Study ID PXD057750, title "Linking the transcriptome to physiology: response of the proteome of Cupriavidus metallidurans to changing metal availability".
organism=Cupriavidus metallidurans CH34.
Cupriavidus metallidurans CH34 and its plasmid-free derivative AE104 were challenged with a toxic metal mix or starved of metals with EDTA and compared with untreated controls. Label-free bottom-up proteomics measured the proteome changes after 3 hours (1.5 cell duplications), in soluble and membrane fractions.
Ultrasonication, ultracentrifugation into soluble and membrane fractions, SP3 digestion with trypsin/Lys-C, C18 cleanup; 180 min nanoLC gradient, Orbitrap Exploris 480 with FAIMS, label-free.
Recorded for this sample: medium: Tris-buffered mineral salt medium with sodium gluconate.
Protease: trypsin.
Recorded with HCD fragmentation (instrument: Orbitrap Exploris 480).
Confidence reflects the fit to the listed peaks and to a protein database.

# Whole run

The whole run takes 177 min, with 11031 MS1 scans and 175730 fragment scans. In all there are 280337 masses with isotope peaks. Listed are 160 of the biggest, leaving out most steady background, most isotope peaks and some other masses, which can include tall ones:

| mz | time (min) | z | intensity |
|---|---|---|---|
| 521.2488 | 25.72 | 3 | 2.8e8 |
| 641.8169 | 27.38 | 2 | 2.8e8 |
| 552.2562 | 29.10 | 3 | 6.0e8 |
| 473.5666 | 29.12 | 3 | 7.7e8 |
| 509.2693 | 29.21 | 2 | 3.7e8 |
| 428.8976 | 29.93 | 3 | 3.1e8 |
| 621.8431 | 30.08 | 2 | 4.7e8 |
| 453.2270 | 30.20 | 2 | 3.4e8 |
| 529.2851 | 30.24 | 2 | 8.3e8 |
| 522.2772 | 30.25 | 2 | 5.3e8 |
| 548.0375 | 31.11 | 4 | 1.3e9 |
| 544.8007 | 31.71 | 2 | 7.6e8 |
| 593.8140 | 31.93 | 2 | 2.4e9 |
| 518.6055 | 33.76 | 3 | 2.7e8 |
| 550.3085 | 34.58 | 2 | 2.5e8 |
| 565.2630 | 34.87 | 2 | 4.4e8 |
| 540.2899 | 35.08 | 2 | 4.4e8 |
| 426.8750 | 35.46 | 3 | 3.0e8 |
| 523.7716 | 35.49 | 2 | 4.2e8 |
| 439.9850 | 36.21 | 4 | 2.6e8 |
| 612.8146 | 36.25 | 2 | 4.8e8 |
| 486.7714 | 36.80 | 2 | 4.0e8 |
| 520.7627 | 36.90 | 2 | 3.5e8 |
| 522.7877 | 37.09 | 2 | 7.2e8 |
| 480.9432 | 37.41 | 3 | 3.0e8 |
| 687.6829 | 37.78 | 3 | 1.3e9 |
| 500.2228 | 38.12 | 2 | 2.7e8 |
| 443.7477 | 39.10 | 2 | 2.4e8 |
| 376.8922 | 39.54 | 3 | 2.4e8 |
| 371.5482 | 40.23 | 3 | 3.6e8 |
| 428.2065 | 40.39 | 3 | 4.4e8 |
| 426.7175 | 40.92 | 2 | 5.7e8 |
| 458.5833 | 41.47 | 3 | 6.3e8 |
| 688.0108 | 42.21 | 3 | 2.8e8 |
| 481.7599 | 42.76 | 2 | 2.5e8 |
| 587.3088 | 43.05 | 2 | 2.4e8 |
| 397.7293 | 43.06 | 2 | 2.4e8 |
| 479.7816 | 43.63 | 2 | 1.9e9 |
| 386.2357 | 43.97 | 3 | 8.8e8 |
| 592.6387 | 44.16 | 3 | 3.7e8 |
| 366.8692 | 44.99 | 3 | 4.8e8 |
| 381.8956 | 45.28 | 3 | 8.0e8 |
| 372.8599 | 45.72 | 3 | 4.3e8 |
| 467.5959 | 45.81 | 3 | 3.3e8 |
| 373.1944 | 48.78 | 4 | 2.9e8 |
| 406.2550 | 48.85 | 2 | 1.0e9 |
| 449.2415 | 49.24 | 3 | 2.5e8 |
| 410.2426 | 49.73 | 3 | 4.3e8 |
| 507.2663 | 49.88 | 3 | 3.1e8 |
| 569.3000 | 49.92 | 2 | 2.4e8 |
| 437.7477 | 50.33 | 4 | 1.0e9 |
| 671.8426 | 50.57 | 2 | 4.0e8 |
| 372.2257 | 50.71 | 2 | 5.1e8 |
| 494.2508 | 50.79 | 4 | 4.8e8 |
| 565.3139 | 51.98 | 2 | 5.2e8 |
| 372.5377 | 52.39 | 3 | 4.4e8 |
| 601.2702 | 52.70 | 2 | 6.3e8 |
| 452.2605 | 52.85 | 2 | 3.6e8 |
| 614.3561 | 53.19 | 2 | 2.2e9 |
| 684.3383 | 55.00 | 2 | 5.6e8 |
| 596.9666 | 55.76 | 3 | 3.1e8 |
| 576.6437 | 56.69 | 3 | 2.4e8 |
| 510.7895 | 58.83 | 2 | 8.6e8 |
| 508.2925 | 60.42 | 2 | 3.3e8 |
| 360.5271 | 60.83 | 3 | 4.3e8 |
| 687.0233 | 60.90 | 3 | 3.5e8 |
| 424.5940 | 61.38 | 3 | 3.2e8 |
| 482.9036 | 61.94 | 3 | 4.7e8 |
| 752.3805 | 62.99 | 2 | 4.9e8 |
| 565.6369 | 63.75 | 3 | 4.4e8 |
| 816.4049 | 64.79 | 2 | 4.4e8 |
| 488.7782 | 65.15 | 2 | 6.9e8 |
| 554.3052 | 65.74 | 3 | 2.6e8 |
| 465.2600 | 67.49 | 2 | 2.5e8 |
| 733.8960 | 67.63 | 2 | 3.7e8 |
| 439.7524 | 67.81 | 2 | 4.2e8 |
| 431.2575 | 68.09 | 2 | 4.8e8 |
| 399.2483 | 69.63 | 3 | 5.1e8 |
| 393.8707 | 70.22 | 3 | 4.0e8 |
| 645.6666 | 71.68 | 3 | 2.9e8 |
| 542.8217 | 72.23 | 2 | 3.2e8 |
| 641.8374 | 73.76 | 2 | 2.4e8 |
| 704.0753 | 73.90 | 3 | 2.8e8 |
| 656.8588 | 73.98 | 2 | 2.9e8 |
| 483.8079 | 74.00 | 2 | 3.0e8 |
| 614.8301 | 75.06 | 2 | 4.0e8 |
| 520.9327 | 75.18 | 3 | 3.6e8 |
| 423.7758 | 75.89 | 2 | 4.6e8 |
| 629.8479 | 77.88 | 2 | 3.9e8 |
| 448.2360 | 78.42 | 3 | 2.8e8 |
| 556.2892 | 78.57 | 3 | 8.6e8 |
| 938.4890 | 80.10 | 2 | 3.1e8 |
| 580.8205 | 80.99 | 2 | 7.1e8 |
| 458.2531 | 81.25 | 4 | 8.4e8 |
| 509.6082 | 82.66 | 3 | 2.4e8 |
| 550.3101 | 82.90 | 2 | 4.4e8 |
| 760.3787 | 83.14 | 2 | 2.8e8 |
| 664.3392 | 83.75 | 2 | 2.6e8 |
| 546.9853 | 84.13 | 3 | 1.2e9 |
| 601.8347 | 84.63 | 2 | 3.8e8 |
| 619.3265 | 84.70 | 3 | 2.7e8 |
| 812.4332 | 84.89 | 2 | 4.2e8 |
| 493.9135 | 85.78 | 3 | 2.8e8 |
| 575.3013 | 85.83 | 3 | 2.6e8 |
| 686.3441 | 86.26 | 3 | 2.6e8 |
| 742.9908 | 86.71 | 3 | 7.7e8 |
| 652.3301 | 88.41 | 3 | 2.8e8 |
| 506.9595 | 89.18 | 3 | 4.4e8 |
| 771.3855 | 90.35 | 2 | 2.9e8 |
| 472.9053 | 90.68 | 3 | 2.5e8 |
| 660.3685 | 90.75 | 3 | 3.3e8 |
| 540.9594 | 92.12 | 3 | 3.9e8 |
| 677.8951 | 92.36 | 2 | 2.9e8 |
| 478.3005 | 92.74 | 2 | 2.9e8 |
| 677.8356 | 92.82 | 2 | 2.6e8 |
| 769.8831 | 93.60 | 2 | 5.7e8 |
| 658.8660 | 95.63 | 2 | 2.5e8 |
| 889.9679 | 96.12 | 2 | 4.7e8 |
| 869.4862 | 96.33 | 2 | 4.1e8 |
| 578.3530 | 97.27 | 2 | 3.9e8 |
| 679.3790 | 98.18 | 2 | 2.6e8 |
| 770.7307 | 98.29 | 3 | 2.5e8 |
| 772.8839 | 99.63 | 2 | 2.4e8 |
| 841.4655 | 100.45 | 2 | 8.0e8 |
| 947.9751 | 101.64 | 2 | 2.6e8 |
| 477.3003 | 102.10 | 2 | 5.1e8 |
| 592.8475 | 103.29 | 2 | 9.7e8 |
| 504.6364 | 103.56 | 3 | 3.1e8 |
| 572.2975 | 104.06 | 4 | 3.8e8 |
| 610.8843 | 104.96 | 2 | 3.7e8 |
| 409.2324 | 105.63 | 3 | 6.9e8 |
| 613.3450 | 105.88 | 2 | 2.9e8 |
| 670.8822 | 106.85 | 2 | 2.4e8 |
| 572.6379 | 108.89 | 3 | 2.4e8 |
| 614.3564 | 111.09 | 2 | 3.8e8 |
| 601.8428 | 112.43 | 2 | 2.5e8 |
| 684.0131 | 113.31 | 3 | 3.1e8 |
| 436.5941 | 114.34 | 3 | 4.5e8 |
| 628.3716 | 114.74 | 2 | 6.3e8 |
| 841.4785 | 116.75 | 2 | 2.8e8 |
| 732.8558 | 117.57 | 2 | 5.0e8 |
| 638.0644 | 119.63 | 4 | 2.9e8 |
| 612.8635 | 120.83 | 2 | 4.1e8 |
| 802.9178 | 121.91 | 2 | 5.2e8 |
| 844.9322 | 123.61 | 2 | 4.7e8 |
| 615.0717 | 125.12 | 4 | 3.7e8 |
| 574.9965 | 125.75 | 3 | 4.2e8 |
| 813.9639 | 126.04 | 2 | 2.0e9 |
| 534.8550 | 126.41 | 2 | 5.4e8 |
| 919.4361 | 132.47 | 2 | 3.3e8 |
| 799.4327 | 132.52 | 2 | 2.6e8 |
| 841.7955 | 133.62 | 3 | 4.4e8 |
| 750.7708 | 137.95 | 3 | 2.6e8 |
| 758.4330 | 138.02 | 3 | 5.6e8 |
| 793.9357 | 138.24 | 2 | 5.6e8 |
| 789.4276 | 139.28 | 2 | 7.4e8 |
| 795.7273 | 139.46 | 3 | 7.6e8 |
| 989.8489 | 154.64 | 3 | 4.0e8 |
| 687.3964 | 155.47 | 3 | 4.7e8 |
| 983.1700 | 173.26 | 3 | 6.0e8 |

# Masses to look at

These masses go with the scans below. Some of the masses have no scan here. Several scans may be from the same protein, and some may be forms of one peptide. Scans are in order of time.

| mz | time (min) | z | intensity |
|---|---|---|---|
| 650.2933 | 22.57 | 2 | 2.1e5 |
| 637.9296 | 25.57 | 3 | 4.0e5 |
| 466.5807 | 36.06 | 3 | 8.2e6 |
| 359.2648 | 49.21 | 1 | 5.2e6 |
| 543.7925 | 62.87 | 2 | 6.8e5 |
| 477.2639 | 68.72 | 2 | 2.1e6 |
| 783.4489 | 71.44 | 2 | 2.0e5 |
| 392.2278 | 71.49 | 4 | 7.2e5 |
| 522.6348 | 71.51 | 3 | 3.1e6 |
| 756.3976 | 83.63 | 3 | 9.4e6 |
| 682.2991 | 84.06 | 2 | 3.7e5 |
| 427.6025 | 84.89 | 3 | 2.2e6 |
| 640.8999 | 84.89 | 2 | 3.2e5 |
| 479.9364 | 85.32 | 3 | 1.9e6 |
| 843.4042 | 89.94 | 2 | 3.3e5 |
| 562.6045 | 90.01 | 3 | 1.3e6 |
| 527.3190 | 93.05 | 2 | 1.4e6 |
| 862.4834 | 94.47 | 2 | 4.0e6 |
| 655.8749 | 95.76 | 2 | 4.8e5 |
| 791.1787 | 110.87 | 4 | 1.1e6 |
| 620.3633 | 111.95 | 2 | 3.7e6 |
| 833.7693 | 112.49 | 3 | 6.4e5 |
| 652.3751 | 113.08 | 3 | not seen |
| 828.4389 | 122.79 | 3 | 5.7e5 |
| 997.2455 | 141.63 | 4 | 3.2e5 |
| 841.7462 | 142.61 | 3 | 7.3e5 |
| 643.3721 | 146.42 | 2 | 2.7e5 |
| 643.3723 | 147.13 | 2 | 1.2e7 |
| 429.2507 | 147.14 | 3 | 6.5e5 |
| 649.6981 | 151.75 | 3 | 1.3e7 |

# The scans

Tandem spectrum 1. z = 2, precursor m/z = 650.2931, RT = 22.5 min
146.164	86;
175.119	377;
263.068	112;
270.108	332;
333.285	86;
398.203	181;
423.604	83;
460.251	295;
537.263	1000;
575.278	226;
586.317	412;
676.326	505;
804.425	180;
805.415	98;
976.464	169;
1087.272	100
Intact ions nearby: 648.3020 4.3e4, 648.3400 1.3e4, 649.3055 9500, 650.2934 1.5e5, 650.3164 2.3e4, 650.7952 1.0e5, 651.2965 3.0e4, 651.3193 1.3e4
First choice: (pyro)-QDPGDKTDVADR [high, 99%]
Assigned peaks:
175.12 y_1
270.11 int DPG
398.20 int PGDK
460.25 y_4
537.26 y_10++
575.28 y_5
676.33 y_6
804.43 y_7
976.46 y_9

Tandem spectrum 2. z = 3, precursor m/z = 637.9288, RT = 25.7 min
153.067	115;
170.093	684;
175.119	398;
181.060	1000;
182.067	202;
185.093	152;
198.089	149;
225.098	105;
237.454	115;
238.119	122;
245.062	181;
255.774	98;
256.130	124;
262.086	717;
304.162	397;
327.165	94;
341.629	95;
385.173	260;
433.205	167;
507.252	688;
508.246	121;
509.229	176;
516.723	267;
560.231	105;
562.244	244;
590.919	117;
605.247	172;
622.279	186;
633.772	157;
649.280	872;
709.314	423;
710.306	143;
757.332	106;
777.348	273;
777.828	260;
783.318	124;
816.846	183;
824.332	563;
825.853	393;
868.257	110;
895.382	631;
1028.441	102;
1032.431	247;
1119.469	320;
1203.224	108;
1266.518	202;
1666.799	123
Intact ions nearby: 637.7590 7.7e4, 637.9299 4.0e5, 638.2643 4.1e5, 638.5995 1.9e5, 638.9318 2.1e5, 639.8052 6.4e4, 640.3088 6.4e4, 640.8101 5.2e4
First choice: NM(ox)PSAEFSHADSN(deam)SSSAR [high, 98%]
Assigned peaks:
175.12 y_1
185.09 int PS
198.09 b_2-CH4SO
225.10 int SH
238.12 int PSA-H2O
245.06 b_2-NH3
256.13 int PSA
262.09 b_2
385.17 int PSAE
507.25 y_5
516.72 y_10++
560.23 y_11++
605.25 y_6-NH3
622.28 y_6
633.77 y_12++
709.31 y_7
816.85 y_16-H2O++
824.33 y_8
825.85 y_16++
895.38 y_9
1032.43 y_10
1119.47 y_11
1266.52 y_12

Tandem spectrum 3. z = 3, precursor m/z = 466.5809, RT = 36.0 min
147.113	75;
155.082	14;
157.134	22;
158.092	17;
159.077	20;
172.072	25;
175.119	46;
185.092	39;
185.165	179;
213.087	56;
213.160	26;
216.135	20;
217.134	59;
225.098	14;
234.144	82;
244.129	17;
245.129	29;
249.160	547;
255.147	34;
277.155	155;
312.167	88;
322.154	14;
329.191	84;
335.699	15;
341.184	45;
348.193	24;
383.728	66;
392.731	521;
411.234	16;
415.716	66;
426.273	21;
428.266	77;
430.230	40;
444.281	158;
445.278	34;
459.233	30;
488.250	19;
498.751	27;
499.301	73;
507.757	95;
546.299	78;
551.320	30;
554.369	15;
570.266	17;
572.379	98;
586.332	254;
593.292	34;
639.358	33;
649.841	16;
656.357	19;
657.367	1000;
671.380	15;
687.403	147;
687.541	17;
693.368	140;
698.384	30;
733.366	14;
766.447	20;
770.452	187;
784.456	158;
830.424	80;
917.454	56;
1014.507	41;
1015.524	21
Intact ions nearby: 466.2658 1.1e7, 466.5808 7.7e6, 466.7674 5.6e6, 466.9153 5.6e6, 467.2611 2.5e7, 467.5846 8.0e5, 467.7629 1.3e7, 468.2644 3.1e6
First choice: VIGNPSHFTAQAR [high, 99%]
Assigned peaks:
158.09 y_1-NH3
175.12 y_1
185.17 a_2
213.16 b_2
415.72 y_7++
459.23 y_8++
498.75 y_9-H2O++
507.76 y_9++
546.30 y_5
593.29 y_11++
693.37 y_6
830.42 y_7
917.45 y_8
1014.51 y_9
Probably mixed in: YLASAVGPR (2+), giving b_2 277.16, y_3 329.19, b_3 348.19, y_5 499.30, y_6 586.33, y_7 657.37, y_8 770.45

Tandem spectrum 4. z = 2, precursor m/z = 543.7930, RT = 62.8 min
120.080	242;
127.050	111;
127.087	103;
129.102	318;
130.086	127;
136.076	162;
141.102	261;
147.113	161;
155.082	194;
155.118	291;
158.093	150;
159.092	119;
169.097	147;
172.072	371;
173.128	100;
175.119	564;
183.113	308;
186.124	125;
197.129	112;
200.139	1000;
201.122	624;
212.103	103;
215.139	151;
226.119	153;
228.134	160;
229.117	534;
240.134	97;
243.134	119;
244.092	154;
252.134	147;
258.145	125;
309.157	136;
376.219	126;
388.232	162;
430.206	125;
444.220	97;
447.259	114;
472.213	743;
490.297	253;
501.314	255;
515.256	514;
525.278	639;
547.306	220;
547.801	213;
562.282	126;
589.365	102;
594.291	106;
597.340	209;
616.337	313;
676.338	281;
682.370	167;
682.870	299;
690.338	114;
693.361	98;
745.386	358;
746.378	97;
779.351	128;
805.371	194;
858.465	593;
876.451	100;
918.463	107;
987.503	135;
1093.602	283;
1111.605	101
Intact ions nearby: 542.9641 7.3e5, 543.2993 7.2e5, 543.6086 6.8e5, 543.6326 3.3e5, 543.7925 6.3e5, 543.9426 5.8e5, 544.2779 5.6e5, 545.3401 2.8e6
First choice: VELEDIAAAR [high, 99%]
Assigned peaks:
158.09 y_1-NH3
175.12 y_1
201.12 a_2
229.12 b_2
388.23 y_4
501.31 y_5
616.34 y_6
745.39 y_7
858.47 y_8
987.50 y_9

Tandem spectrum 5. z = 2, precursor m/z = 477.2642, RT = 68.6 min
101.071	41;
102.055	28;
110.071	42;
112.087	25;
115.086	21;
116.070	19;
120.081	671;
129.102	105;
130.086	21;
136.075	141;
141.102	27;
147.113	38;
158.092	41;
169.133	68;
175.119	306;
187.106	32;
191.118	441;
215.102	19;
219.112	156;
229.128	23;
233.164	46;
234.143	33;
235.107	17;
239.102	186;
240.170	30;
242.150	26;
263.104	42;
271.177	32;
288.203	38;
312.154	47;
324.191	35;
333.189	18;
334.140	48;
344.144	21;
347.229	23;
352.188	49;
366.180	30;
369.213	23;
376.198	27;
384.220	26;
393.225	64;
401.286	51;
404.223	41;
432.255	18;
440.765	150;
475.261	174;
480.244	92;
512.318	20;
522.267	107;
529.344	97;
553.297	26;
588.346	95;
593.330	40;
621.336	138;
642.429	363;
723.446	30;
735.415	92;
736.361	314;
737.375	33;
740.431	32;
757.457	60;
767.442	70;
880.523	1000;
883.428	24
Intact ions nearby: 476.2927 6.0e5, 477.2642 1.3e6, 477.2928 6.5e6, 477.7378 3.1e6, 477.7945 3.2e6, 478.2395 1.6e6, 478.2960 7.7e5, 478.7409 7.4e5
First choice: AFFIAATGR [high, 99%]
Assigned peaks:
112.09 imm(R-NH3)
120.08 imm(F)
158.09 y_1-NH3
175.12 y_1
191.12 a_2
219.11 b_2
229.13 y_5-H2O++
333.19 y_3
366.18 b_3
404.22 y_4
475.26 y_5
588.35 y_6
621.34 b_6
735.42 y_7

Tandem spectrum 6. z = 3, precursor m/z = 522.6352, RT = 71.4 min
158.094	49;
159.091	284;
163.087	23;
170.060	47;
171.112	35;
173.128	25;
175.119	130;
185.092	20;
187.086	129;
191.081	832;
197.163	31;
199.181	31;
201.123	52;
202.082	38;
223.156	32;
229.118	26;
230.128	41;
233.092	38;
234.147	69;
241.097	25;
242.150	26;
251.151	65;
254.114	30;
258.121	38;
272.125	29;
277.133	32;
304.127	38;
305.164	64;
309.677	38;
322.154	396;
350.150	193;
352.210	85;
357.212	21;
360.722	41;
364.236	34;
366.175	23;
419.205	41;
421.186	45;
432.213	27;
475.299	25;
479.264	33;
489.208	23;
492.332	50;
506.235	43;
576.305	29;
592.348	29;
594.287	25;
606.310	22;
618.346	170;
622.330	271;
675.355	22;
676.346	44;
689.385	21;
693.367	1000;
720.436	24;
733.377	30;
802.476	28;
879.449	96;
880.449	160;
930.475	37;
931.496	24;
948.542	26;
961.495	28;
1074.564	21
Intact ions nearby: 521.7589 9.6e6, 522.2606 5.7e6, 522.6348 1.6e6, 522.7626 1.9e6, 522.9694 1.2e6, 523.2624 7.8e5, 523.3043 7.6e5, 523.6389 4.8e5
First choice: KIIHIDIDPSSISK [fairly high, 90%]
Assigned peaks:
234.15 y_2
309.68 y_6++
352.21 b_6-NH3++
360.72 b_6++
475.30 b_4-NH3
492.33 b_4
606.31 y_11++
618.35 y_6
720.44 b_6
733.38 y_7
948.54 b_8
961.50 y_9
1074.56 y_10

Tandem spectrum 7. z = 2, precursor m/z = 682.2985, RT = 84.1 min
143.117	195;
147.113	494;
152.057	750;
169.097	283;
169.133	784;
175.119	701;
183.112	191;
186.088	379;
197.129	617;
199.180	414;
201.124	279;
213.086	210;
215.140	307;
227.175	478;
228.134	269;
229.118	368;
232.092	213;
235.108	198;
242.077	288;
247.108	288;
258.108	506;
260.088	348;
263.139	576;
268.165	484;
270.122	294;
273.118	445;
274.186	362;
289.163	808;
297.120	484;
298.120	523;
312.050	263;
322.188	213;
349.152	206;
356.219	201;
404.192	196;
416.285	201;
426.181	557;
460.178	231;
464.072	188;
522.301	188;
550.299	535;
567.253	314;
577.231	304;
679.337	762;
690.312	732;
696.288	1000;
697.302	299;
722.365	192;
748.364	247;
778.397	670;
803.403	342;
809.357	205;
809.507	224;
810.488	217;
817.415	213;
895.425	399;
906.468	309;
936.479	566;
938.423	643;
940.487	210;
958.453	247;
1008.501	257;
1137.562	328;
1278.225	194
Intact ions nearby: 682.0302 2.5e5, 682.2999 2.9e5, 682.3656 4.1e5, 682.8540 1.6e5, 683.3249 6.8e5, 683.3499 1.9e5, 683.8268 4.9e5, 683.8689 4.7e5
First choice: (pyro)-QWQEIEYDNR [high, 99%]
Assigned peaks:
175.12 y_1
270.12 a_2
289.16 y_2
298.12 b_2
404.19 y_3
426.18 b_3
567.25 y_4
938.42 y_7

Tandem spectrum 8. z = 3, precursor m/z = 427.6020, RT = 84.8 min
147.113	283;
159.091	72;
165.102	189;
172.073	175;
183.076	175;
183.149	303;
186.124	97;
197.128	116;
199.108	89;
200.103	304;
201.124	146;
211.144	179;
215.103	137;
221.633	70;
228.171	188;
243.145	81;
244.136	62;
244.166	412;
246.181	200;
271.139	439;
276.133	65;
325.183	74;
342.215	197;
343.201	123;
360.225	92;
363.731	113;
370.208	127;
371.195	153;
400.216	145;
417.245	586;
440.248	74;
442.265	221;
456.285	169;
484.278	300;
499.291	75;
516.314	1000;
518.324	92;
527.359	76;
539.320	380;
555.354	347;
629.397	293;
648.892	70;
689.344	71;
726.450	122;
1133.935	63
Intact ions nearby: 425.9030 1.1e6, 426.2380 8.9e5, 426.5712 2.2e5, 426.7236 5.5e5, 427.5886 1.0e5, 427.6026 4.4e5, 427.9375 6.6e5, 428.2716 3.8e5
First choice: VKVDIPIVGNVK [high, 99%]
Assigned peaks:
147.11 y_1
172.07 int GN
211.14 b_2-NH3
215.10 int VD
228.17 b_2
246.18 y_2
271.14 int VGN
342.22 y_3-H2O
343.20 y_3-NH3
360.23 y_3
363.73 y_7++
370.21 int VGNV
400.22 y_4-NH3
417.25 y_4
442.27 b_4
456.29 int KVDI
499.29 y_5-NH3
516.31 y_5
527.36 a_5
555.35 b_5
629.40 y_6
726.45 y_7

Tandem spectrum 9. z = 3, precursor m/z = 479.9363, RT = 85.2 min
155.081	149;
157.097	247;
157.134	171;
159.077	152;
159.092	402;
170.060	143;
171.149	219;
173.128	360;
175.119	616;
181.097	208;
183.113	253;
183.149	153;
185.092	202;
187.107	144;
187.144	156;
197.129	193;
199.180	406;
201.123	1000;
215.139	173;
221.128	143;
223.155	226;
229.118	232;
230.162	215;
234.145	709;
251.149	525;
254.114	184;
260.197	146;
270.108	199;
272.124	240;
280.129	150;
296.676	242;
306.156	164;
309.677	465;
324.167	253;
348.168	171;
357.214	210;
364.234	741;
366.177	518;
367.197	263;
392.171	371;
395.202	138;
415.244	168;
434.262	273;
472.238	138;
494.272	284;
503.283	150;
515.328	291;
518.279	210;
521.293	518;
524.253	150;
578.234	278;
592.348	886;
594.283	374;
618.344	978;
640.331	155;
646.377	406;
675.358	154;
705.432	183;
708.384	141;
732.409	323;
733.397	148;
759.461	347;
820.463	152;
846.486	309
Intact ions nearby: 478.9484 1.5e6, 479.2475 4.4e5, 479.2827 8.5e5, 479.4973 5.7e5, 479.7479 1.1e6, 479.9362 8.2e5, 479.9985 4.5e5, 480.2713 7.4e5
Relative to scan 6, this peptide measures about 128.10 Da lighter. The peaks in common include scan 6's y_2, y_6 and y_6++. Moved by the same mass, divided by the ion's charge: scan 6's b_4 to 364.23 (b_3 here), b_6 to 592.35 (b_5 here), b_6++ to 296.68 (b_5++ here), b_8 to 820.46 (b_7 here).
First choice: IIHIDIDPSSISK [high, 99%]
Assigned peaks:
199.18 a_2
230.16 b_4-H2O++
234.15 y_2
254.11 int PSS-H2O
272.12 int PSS
296.68 b_5++
309.68 y_6++
364.23 b_3
366.18 int HID
367.20 y_7++
434.26 y_4
472.24 y_9-H2O++
503.28 y_5-H2O
521.29 y_5
592.35 b_5
618.34 y_6
705.43 b_6
820.46 b_7

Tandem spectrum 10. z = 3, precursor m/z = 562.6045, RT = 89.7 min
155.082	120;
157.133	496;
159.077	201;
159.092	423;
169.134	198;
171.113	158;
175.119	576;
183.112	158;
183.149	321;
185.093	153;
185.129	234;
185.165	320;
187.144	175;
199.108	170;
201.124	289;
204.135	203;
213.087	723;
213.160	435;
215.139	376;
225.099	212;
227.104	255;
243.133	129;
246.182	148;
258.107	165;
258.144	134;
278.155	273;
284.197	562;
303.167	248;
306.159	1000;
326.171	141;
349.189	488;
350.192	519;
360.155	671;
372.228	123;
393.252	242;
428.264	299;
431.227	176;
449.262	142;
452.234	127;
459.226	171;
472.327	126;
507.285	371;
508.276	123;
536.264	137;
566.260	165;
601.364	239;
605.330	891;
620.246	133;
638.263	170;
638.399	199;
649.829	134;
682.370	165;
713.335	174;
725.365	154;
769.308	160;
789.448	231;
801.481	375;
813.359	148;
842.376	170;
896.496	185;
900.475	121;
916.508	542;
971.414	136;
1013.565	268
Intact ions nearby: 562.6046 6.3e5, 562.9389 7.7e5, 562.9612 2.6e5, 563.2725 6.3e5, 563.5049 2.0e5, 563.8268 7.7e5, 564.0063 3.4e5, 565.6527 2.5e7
First choice: YSHSYMQALPDFVK [fairly high, 90%]
Assigned peaks:
246.18 y_2
303.17 y_5++
393.25 y_3
508.28 y_4
605.33 y_5
620.25 b_5-H2O
638.26 b_5
649.83 y_11++
769.31 b_6
789.45 y_7
900.48 y_8-NH3

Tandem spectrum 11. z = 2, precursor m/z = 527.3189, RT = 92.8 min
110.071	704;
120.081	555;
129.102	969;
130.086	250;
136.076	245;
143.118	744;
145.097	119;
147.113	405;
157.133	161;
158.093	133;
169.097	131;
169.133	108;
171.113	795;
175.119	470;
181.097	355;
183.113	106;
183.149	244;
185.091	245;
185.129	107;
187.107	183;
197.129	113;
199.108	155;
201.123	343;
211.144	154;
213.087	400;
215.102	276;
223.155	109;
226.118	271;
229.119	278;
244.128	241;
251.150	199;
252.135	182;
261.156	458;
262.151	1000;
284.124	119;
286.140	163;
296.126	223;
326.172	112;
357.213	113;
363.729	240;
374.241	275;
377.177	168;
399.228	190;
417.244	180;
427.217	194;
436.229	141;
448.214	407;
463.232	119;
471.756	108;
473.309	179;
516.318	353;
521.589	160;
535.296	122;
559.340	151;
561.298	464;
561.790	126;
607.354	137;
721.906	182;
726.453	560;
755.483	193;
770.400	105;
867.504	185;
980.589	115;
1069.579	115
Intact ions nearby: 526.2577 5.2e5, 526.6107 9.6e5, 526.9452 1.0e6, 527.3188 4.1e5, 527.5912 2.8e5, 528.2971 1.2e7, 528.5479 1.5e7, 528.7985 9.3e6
Compared with scan 8, the neutral mass is about 227.16 Da lighter. The peaks in common include that scan's y_1, y_4, y_5, y_7 and y_7++. Moved by the same mass: that scan's b_4 to 215.10 (b_2 here).
First choice: VDIPIVGNVK [fairly high, 90%]
Assigned peaks:
129.10 y_1-H2O
130.09 y_1-NH3
147.11 y_1
187.11 a_2
215.10 b_2
363.73 y_7++
417.24 y_4
516.32 y_5
726.45 y_7
Probably mixed in: LGLDPTAPDIHLGHTVVLNK (4+), giving b_2 171.11, y_2 261.16, y_3 374.24, y_4 473.31, y_8 867.50, y_9 980.59

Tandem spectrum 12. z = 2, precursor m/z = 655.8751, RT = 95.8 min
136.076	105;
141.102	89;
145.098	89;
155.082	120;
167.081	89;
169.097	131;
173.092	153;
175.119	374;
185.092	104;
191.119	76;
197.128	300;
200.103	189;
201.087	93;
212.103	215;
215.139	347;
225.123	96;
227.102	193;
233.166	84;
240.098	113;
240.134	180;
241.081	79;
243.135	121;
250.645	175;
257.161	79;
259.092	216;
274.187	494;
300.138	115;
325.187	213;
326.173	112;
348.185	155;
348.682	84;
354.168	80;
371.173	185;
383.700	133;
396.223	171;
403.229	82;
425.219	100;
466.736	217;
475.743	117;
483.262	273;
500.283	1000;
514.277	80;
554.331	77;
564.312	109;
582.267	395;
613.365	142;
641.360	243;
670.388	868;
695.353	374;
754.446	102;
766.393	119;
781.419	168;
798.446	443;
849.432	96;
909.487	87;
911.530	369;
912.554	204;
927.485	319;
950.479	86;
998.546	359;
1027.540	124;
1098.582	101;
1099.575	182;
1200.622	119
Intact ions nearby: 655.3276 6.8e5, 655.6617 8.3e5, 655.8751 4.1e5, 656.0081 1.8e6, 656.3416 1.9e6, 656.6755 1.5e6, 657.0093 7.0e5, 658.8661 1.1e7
First choice: GAALSPAGLVALDR [fairly high, 90%]
Assigned peaks:
175.12 y_1
200.10 b_3
403.23 y_3
911.53 y_9

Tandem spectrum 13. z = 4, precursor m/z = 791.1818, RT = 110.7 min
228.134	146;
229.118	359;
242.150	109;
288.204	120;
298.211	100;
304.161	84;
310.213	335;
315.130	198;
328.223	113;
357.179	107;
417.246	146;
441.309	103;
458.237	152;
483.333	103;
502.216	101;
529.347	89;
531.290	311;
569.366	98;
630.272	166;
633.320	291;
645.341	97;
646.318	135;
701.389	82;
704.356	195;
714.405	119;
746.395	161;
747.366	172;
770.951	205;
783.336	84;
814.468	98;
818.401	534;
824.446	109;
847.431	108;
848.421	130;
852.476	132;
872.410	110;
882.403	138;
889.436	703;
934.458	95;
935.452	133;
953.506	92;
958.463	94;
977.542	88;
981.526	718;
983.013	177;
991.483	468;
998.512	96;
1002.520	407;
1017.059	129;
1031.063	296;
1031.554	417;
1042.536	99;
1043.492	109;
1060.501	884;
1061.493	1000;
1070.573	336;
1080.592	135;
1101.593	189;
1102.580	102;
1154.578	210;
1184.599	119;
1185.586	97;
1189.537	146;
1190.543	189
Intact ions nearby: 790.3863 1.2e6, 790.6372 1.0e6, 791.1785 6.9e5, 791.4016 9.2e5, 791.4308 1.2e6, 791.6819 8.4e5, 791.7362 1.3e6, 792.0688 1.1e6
First choice: KAVALLQSAERPYIYSGGGVVLANASEELR [fairly high, 90%]
Assigned peaks:
242.15 int AVA
288.20 y_2
298.21 int ALL
417.25 y_3
483.33 b_5
633.32 y_5
704.36 y_6
714.41 b_13++
770.95 b_14++
818.40 y_7
852.48 b_15++
872.41 y_8-NH3
889.44 y_8
981.53 b_19++
1002.52 y_9
1031.06 b_20++
1080.59 b_21++
1101.59 y_10

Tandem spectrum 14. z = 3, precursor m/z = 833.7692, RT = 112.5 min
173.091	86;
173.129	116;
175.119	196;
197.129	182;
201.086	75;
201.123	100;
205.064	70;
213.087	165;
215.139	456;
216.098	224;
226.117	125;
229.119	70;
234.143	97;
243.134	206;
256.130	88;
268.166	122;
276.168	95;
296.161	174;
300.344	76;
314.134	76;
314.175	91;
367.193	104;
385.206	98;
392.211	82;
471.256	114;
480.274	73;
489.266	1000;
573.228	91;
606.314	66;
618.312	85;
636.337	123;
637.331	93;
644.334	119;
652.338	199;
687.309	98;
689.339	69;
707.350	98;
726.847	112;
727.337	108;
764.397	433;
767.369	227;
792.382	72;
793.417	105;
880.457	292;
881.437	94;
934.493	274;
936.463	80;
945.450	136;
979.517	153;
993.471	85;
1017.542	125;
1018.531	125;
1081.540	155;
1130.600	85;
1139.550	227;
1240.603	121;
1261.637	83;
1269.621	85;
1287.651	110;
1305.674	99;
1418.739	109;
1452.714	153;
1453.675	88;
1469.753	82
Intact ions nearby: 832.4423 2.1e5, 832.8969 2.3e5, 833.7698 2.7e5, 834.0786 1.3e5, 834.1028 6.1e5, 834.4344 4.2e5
First choice: ELAALTGHPVTNTLM(ox)GLGAFPGTSK [high, 99%]
Assigned peaks:
173.13 int VT-CO
197.13 int PV
201.12 int VT
205.06 int M(ox)G
215.14 a_2
216.10 int TN
234.14 y_2
243.13 b_2
256.13 int PGT
296.16 b_3-H2O
314.18 b_3
367.19 b_4-H2O
385.21 b_4
392.21 y_4
471.26 y_5-H2O
480.27 b_5-H2O
489.27 y_5
636.34 y_6
644.33 b_13-H2O++
764.40 y_8
793.42 b_8
934.49 y_10
1081.54 y_11
1287.65 b_13-H2O
1305.67 b_13
1418.74 b_14

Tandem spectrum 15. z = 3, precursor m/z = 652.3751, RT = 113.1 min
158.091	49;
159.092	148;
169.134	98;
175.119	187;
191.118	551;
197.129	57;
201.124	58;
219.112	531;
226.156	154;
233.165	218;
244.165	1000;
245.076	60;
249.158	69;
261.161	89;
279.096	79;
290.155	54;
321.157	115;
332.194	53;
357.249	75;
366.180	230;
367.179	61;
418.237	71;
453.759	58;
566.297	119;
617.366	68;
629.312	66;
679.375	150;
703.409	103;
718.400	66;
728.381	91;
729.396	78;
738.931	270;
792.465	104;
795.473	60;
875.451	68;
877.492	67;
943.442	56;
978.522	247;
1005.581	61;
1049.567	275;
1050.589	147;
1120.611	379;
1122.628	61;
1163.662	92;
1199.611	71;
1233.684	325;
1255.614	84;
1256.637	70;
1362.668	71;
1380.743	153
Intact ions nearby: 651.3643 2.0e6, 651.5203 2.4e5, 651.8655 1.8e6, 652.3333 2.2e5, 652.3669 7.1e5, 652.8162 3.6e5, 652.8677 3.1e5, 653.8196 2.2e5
First choice: AFFIAATGRPGPVVVDIPK [fairly high, 90%]
Assigned peaks:
191.12 a_2
219.11 b_2
226.16 y_2-H2O
244.17 y_2
332.19 int FIA
357.25 y_3
366.18 b_3
617.37 y_12++
703.41 y_14++
738.93 y_15++
795.47 y_16++

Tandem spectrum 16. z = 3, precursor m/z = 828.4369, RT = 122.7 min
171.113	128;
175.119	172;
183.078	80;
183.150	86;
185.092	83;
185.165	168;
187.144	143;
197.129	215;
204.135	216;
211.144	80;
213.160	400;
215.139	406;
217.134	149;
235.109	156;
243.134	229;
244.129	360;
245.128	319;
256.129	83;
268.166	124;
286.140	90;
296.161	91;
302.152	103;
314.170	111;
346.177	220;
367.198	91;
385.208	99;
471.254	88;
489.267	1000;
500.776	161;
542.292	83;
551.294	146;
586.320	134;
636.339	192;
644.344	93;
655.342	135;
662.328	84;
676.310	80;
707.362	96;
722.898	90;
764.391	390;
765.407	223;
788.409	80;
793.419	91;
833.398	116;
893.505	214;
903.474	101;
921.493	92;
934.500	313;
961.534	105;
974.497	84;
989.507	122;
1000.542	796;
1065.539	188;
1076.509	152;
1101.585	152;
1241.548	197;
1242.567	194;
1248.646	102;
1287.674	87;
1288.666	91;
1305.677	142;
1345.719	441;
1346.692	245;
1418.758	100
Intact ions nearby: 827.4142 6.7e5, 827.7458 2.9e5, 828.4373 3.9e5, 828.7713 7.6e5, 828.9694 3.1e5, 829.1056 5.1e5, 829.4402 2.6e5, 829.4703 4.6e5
Against scan 14, this peptide measures about 16.00 Da lighter. Shared peaks include scan 14's b_4, b_8, b_13, b_14, y_5, y_6, y_8 and y_10. Moved by the same mass: that scan's y_11 to 1065.54.
First choice: ELAALTGHPVTNTLMGLGAFPGTSK [fairly high, 90%]
Assigned peaks:
215.14 a_2
243.13 b_2
256.13 int PGT
296.16 b_3-H2O
302.15 int LMG
314.17 b_3
346.18 int TLM
367.20 b_4-H2O
385.21 b_4
471.25 y_5-H2O
489.27 y_5
636.34 y_6
644.34 b_13-H2O++
764.39 y_8
788.41 y_16-H2O++
793.42 b_8
934.50 y_10
989.51 b_20-NH3++
1065.54 y_11
1287.67 b_13-H2O
1288.67 b_13-NH3
1305.68 b_13
1418.76 b_14

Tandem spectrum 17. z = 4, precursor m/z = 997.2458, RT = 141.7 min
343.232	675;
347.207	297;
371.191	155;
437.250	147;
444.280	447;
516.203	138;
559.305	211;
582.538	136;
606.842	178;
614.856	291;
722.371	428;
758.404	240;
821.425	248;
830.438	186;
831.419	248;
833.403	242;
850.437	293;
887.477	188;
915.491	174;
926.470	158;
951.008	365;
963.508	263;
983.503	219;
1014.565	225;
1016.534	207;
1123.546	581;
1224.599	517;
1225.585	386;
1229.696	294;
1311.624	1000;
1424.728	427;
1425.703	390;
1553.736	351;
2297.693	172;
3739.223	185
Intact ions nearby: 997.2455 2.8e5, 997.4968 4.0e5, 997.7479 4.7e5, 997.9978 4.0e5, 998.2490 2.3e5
First choice: KAFPDKEVVTITGEGSIQMC(cam)IQELSTC(cam)LQYDTPVK [high, 99%]
Assigned peaks:
343.23 y_3
347.21 b_3
371.19 int IQE
444.28 y_4
559.31 y_5
614.86 b_11++
722.37 y_6
758.40 b_14++
821.43 b_16-H2O++
830.44 b_16++
833.40 y_7-NH3
850.44 y_7
915.49 b_8
951.01 b_18++
963.51 y_8
1014.57 b_9
1016.53 b_19++
1123.55 y_9
1224.60 y_10
1311.62 y_11
1424.73 y_12
1553.74 y_13

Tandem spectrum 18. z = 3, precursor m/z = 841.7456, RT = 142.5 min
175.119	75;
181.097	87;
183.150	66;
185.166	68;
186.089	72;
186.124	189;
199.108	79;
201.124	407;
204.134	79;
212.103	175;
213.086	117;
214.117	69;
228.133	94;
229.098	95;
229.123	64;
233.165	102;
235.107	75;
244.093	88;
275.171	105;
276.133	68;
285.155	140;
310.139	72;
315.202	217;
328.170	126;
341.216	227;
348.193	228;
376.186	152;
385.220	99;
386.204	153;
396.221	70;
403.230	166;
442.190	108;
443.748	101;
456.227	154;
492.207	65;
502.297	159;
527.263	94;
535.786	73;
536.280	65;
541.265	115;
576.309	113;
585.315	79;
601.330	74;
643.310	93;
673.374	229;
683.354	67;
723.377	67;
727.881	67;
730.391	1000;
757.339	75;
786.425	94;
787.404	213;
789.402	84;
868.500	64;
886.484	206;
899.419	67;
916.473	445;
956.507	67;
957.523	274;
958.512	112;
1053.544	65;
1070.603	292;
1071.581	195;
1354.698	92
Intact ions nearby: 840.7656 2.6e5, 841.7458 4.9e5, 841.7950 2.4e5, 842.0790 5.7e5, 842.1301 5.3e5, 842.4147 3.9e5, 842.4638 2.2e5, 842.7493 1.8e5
First choice: TVFLDFQTDPTENVWPMVQAGK [fairly high, 90%]
Assigned peaks:
186.12 y_2-H2O
201.12 b_2
204.13 y_2
275.17 y_3
328.17 int PMV
348.19 b_3
376.19 int FLD
385.22 y_4-H2O
386.20 y_4-NH3
403.23 y_4
442.19 int QTDP
456.23 int PMVQ
492.21 int DFQT
502.30 y_5
527.26 int PMVQA
541.27 int PTENV
576.31 b_5
723.38 b_6
730.39 y_7
916.47 y_8

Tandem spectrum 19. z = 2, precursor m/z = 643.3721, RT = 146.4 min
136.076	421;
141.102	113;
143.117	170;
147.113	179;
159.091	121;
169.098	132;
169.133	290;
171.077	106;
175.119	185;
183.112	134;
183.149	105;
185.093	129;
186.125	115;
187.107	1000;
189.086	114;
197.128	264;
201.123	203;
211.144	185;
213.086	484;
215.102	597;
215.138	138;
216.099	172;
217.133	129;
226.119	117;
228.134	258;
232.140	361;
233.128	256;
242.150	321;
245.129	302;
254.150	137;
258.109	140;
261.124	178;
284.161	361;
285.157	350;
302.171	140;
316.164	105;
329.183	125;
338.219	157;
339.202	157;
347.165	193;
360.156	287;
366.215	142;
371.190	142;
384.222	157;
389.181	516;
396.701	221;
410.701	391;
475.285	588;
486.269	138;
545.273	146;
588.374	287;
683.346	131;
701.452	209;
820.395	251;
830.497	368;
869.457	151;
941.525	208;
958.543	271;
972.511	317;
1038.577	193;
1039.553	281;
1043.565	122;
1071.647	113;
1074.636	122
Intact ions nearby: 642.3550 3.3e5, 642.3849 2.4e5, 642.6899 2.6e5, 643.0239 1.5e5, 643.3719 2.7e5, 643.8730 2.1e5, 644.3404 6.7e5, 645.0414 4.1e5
First choice: DVLQELISQIK [high, 99%]
Assigned peaks:
147.11 y_1
187.11 a_2
215.10 b_2
329.18 int ISQ
371.19 int LQE
475.29 y_4
588.37 y_5
701.45 y_6
830.50 y_7
941.53 y_8-NH3
958.54 y_8
1071.65 y_9

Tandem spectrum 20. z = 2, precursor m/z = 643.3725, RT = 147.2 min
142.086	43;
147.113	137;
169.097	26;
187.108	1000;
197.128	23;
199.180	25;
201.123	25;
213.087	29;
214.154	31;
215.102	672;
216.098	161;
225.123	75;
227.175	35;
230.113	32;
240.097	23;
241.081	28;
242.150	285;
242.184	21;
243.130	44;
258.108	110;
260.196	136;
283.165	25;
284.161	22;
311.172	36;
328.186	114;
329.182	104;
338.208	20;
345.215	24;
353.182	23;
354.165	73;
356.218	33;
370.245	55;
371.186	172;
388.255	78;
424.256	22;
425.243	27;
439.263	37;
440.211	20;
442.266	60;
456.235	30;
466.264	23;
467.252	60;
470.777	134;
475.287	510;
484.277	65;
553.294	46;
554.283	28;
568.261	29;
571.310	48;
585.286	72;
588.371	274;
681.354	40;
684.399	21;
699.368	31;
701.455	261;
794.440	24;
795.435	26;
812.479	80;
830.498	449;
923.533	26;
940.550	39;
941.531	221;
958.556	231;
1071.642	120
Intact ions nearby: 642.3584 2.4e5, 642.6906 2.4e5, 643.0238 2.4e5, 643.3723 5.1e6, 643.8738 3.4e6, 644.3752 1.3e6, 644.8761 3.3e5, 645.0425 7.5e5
The same precursor as scan 19. Recurring here: that scan's b_2, y_1, y_4, y_5, y_6, y_7, y_8 and y_9.
First choice: DVLQELISQIK [high, 99%]
Assigned peaks:
147.11 y_1
187.11 a_2
199.18 int LI-CO
201.12 int IS
214.15 int LQ-CO
215.10 b_2
216.10 int SQ
227.18 int LI
230.11 int QE-CO
240.10 int QE-H2O
242.15 int LQ
242.18 y_2-H2O
258.11 int QE
260.20 y_2
311.17 int ISQ-H2O
328.19 b_3
329.18 int ISQ
338.21 int ELI-H2O
356.22 int ELI
370.25 y_3-H2O
388.26 y_3
442.27 int LISQ
470.78 y_8-H2O++
475.29 y_4
484.28 int LQEL
568.26 b_5-NH3
585.29 b_5
588.37 y_5
701.46 y_6
812.48 y_7-H2O
830.50 y_7
940.55 y_8-H2O
941.53 y_8-NH3
958.56 y_8
1071.64 y_9

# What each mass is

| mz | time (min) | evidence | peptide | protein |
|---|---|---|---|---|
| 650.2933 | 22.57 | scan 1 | (pyro)-QDPGDKTDVADR | Transcriptional regulator, TraR/DksA family (Q1LEV8) |
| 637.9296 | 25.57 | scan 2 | NM(ox)PSAEFSHADSN(deam)SSSAR | ilvI |
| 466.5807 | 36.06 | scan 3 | VIGNPSHFTAQAR | ilvI |
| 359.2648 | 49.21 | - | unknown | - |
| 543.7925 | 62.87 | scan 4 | VELEDIAAAR | Transcriptional regulator, TraR/DksA family (Q1LEV8) |
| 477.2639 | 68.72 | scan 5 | AFFIAATGR | ilvI |
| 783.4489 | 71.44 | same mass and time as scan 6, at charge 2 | KIIHIDIDPSSISK | ilvI |
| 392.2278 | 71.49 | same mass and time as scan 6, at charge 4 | KIIHIDIDPSSISK | ilvI |
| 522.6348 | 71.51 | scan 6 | KIIHIDIDPSSISK | ilvI |
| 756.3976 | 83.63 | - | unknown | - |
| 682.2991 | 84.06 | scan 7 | (pyro)-QWQEIEYDNR | ilvI |
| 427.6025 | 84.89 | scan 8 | VKVDIPIVGNVK | ilvI |
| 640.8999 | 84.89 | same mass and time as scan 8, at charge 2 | VKVDIPIVGNVK | ilvI |
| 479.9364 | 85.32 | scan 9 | IIHIDIDPSSISK | ilvI |
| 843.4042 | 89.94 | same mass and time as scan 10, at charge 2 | YSHSYMQALPDFVK | ilvI |
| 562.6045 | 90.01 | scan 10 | YSHSYMQALPDFVK | ilvI |
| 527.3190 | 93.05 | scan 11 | VDIPIVGNVK | ilvI |
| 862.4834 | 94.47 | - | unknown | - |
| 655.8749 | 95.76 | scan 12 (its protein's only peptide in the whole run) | GAALSPAGLVALDR | Transcriptional regulator, LysR family (Q1LCM0) (rests on one peptide) |
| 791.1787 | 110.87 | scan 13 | KAVALLQSAERPYIYSGGGVVLANASEELR | ilvI |
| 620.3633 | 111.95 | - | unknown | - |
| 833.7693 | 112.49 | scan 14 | ELAALTGHPVTNTLM(ox)GLGAFPGTSK | ilvI |
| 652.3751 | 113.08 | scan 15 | AFFIAATGRPGPVVVDIPK | ilvI |
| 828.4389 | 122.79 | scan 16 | ELAALTGHPVTNTLMGLGAFPGTSK | ilvI |
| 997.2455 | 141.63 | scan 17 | KAFPDKEVVTITGEGSIQMC(cam)IQELSTC(cam)LQYDTPVK | ilvI |
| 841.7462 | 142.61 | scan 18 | TVFLDFQTDPTENVWPMVQAGK | ilvI |
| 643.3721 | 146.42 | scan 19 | DVLQELISQIK | ilvI |
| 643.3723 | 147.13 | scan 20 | DVLQELISQIK | ilvI |
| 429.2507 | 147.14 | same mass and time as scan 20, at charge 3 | DVLQELISQIK | ilvI |
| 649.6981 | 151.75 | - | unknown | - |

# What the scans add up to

- Scans 1 and 4: 2 peptides of Transcriptional regulator, TraR/DksA family (Rmet_4453, Q1LEV8). These scans cover residues 40-51 and 67-76 of its 123 residues.
- Scans 2, 3, 5, 6, 7, 8, 9, 10, 11, 13, 14, 15, 16, 17, 18, 19 and 20: 15 peptides of Acetolactate synthase (ilvI, Q1LPX9). These scans cover residues 2-19, 162-180, 213-267, 302-328, 330-352, 451-485, 499-522 and 554-575 of its 587 residues.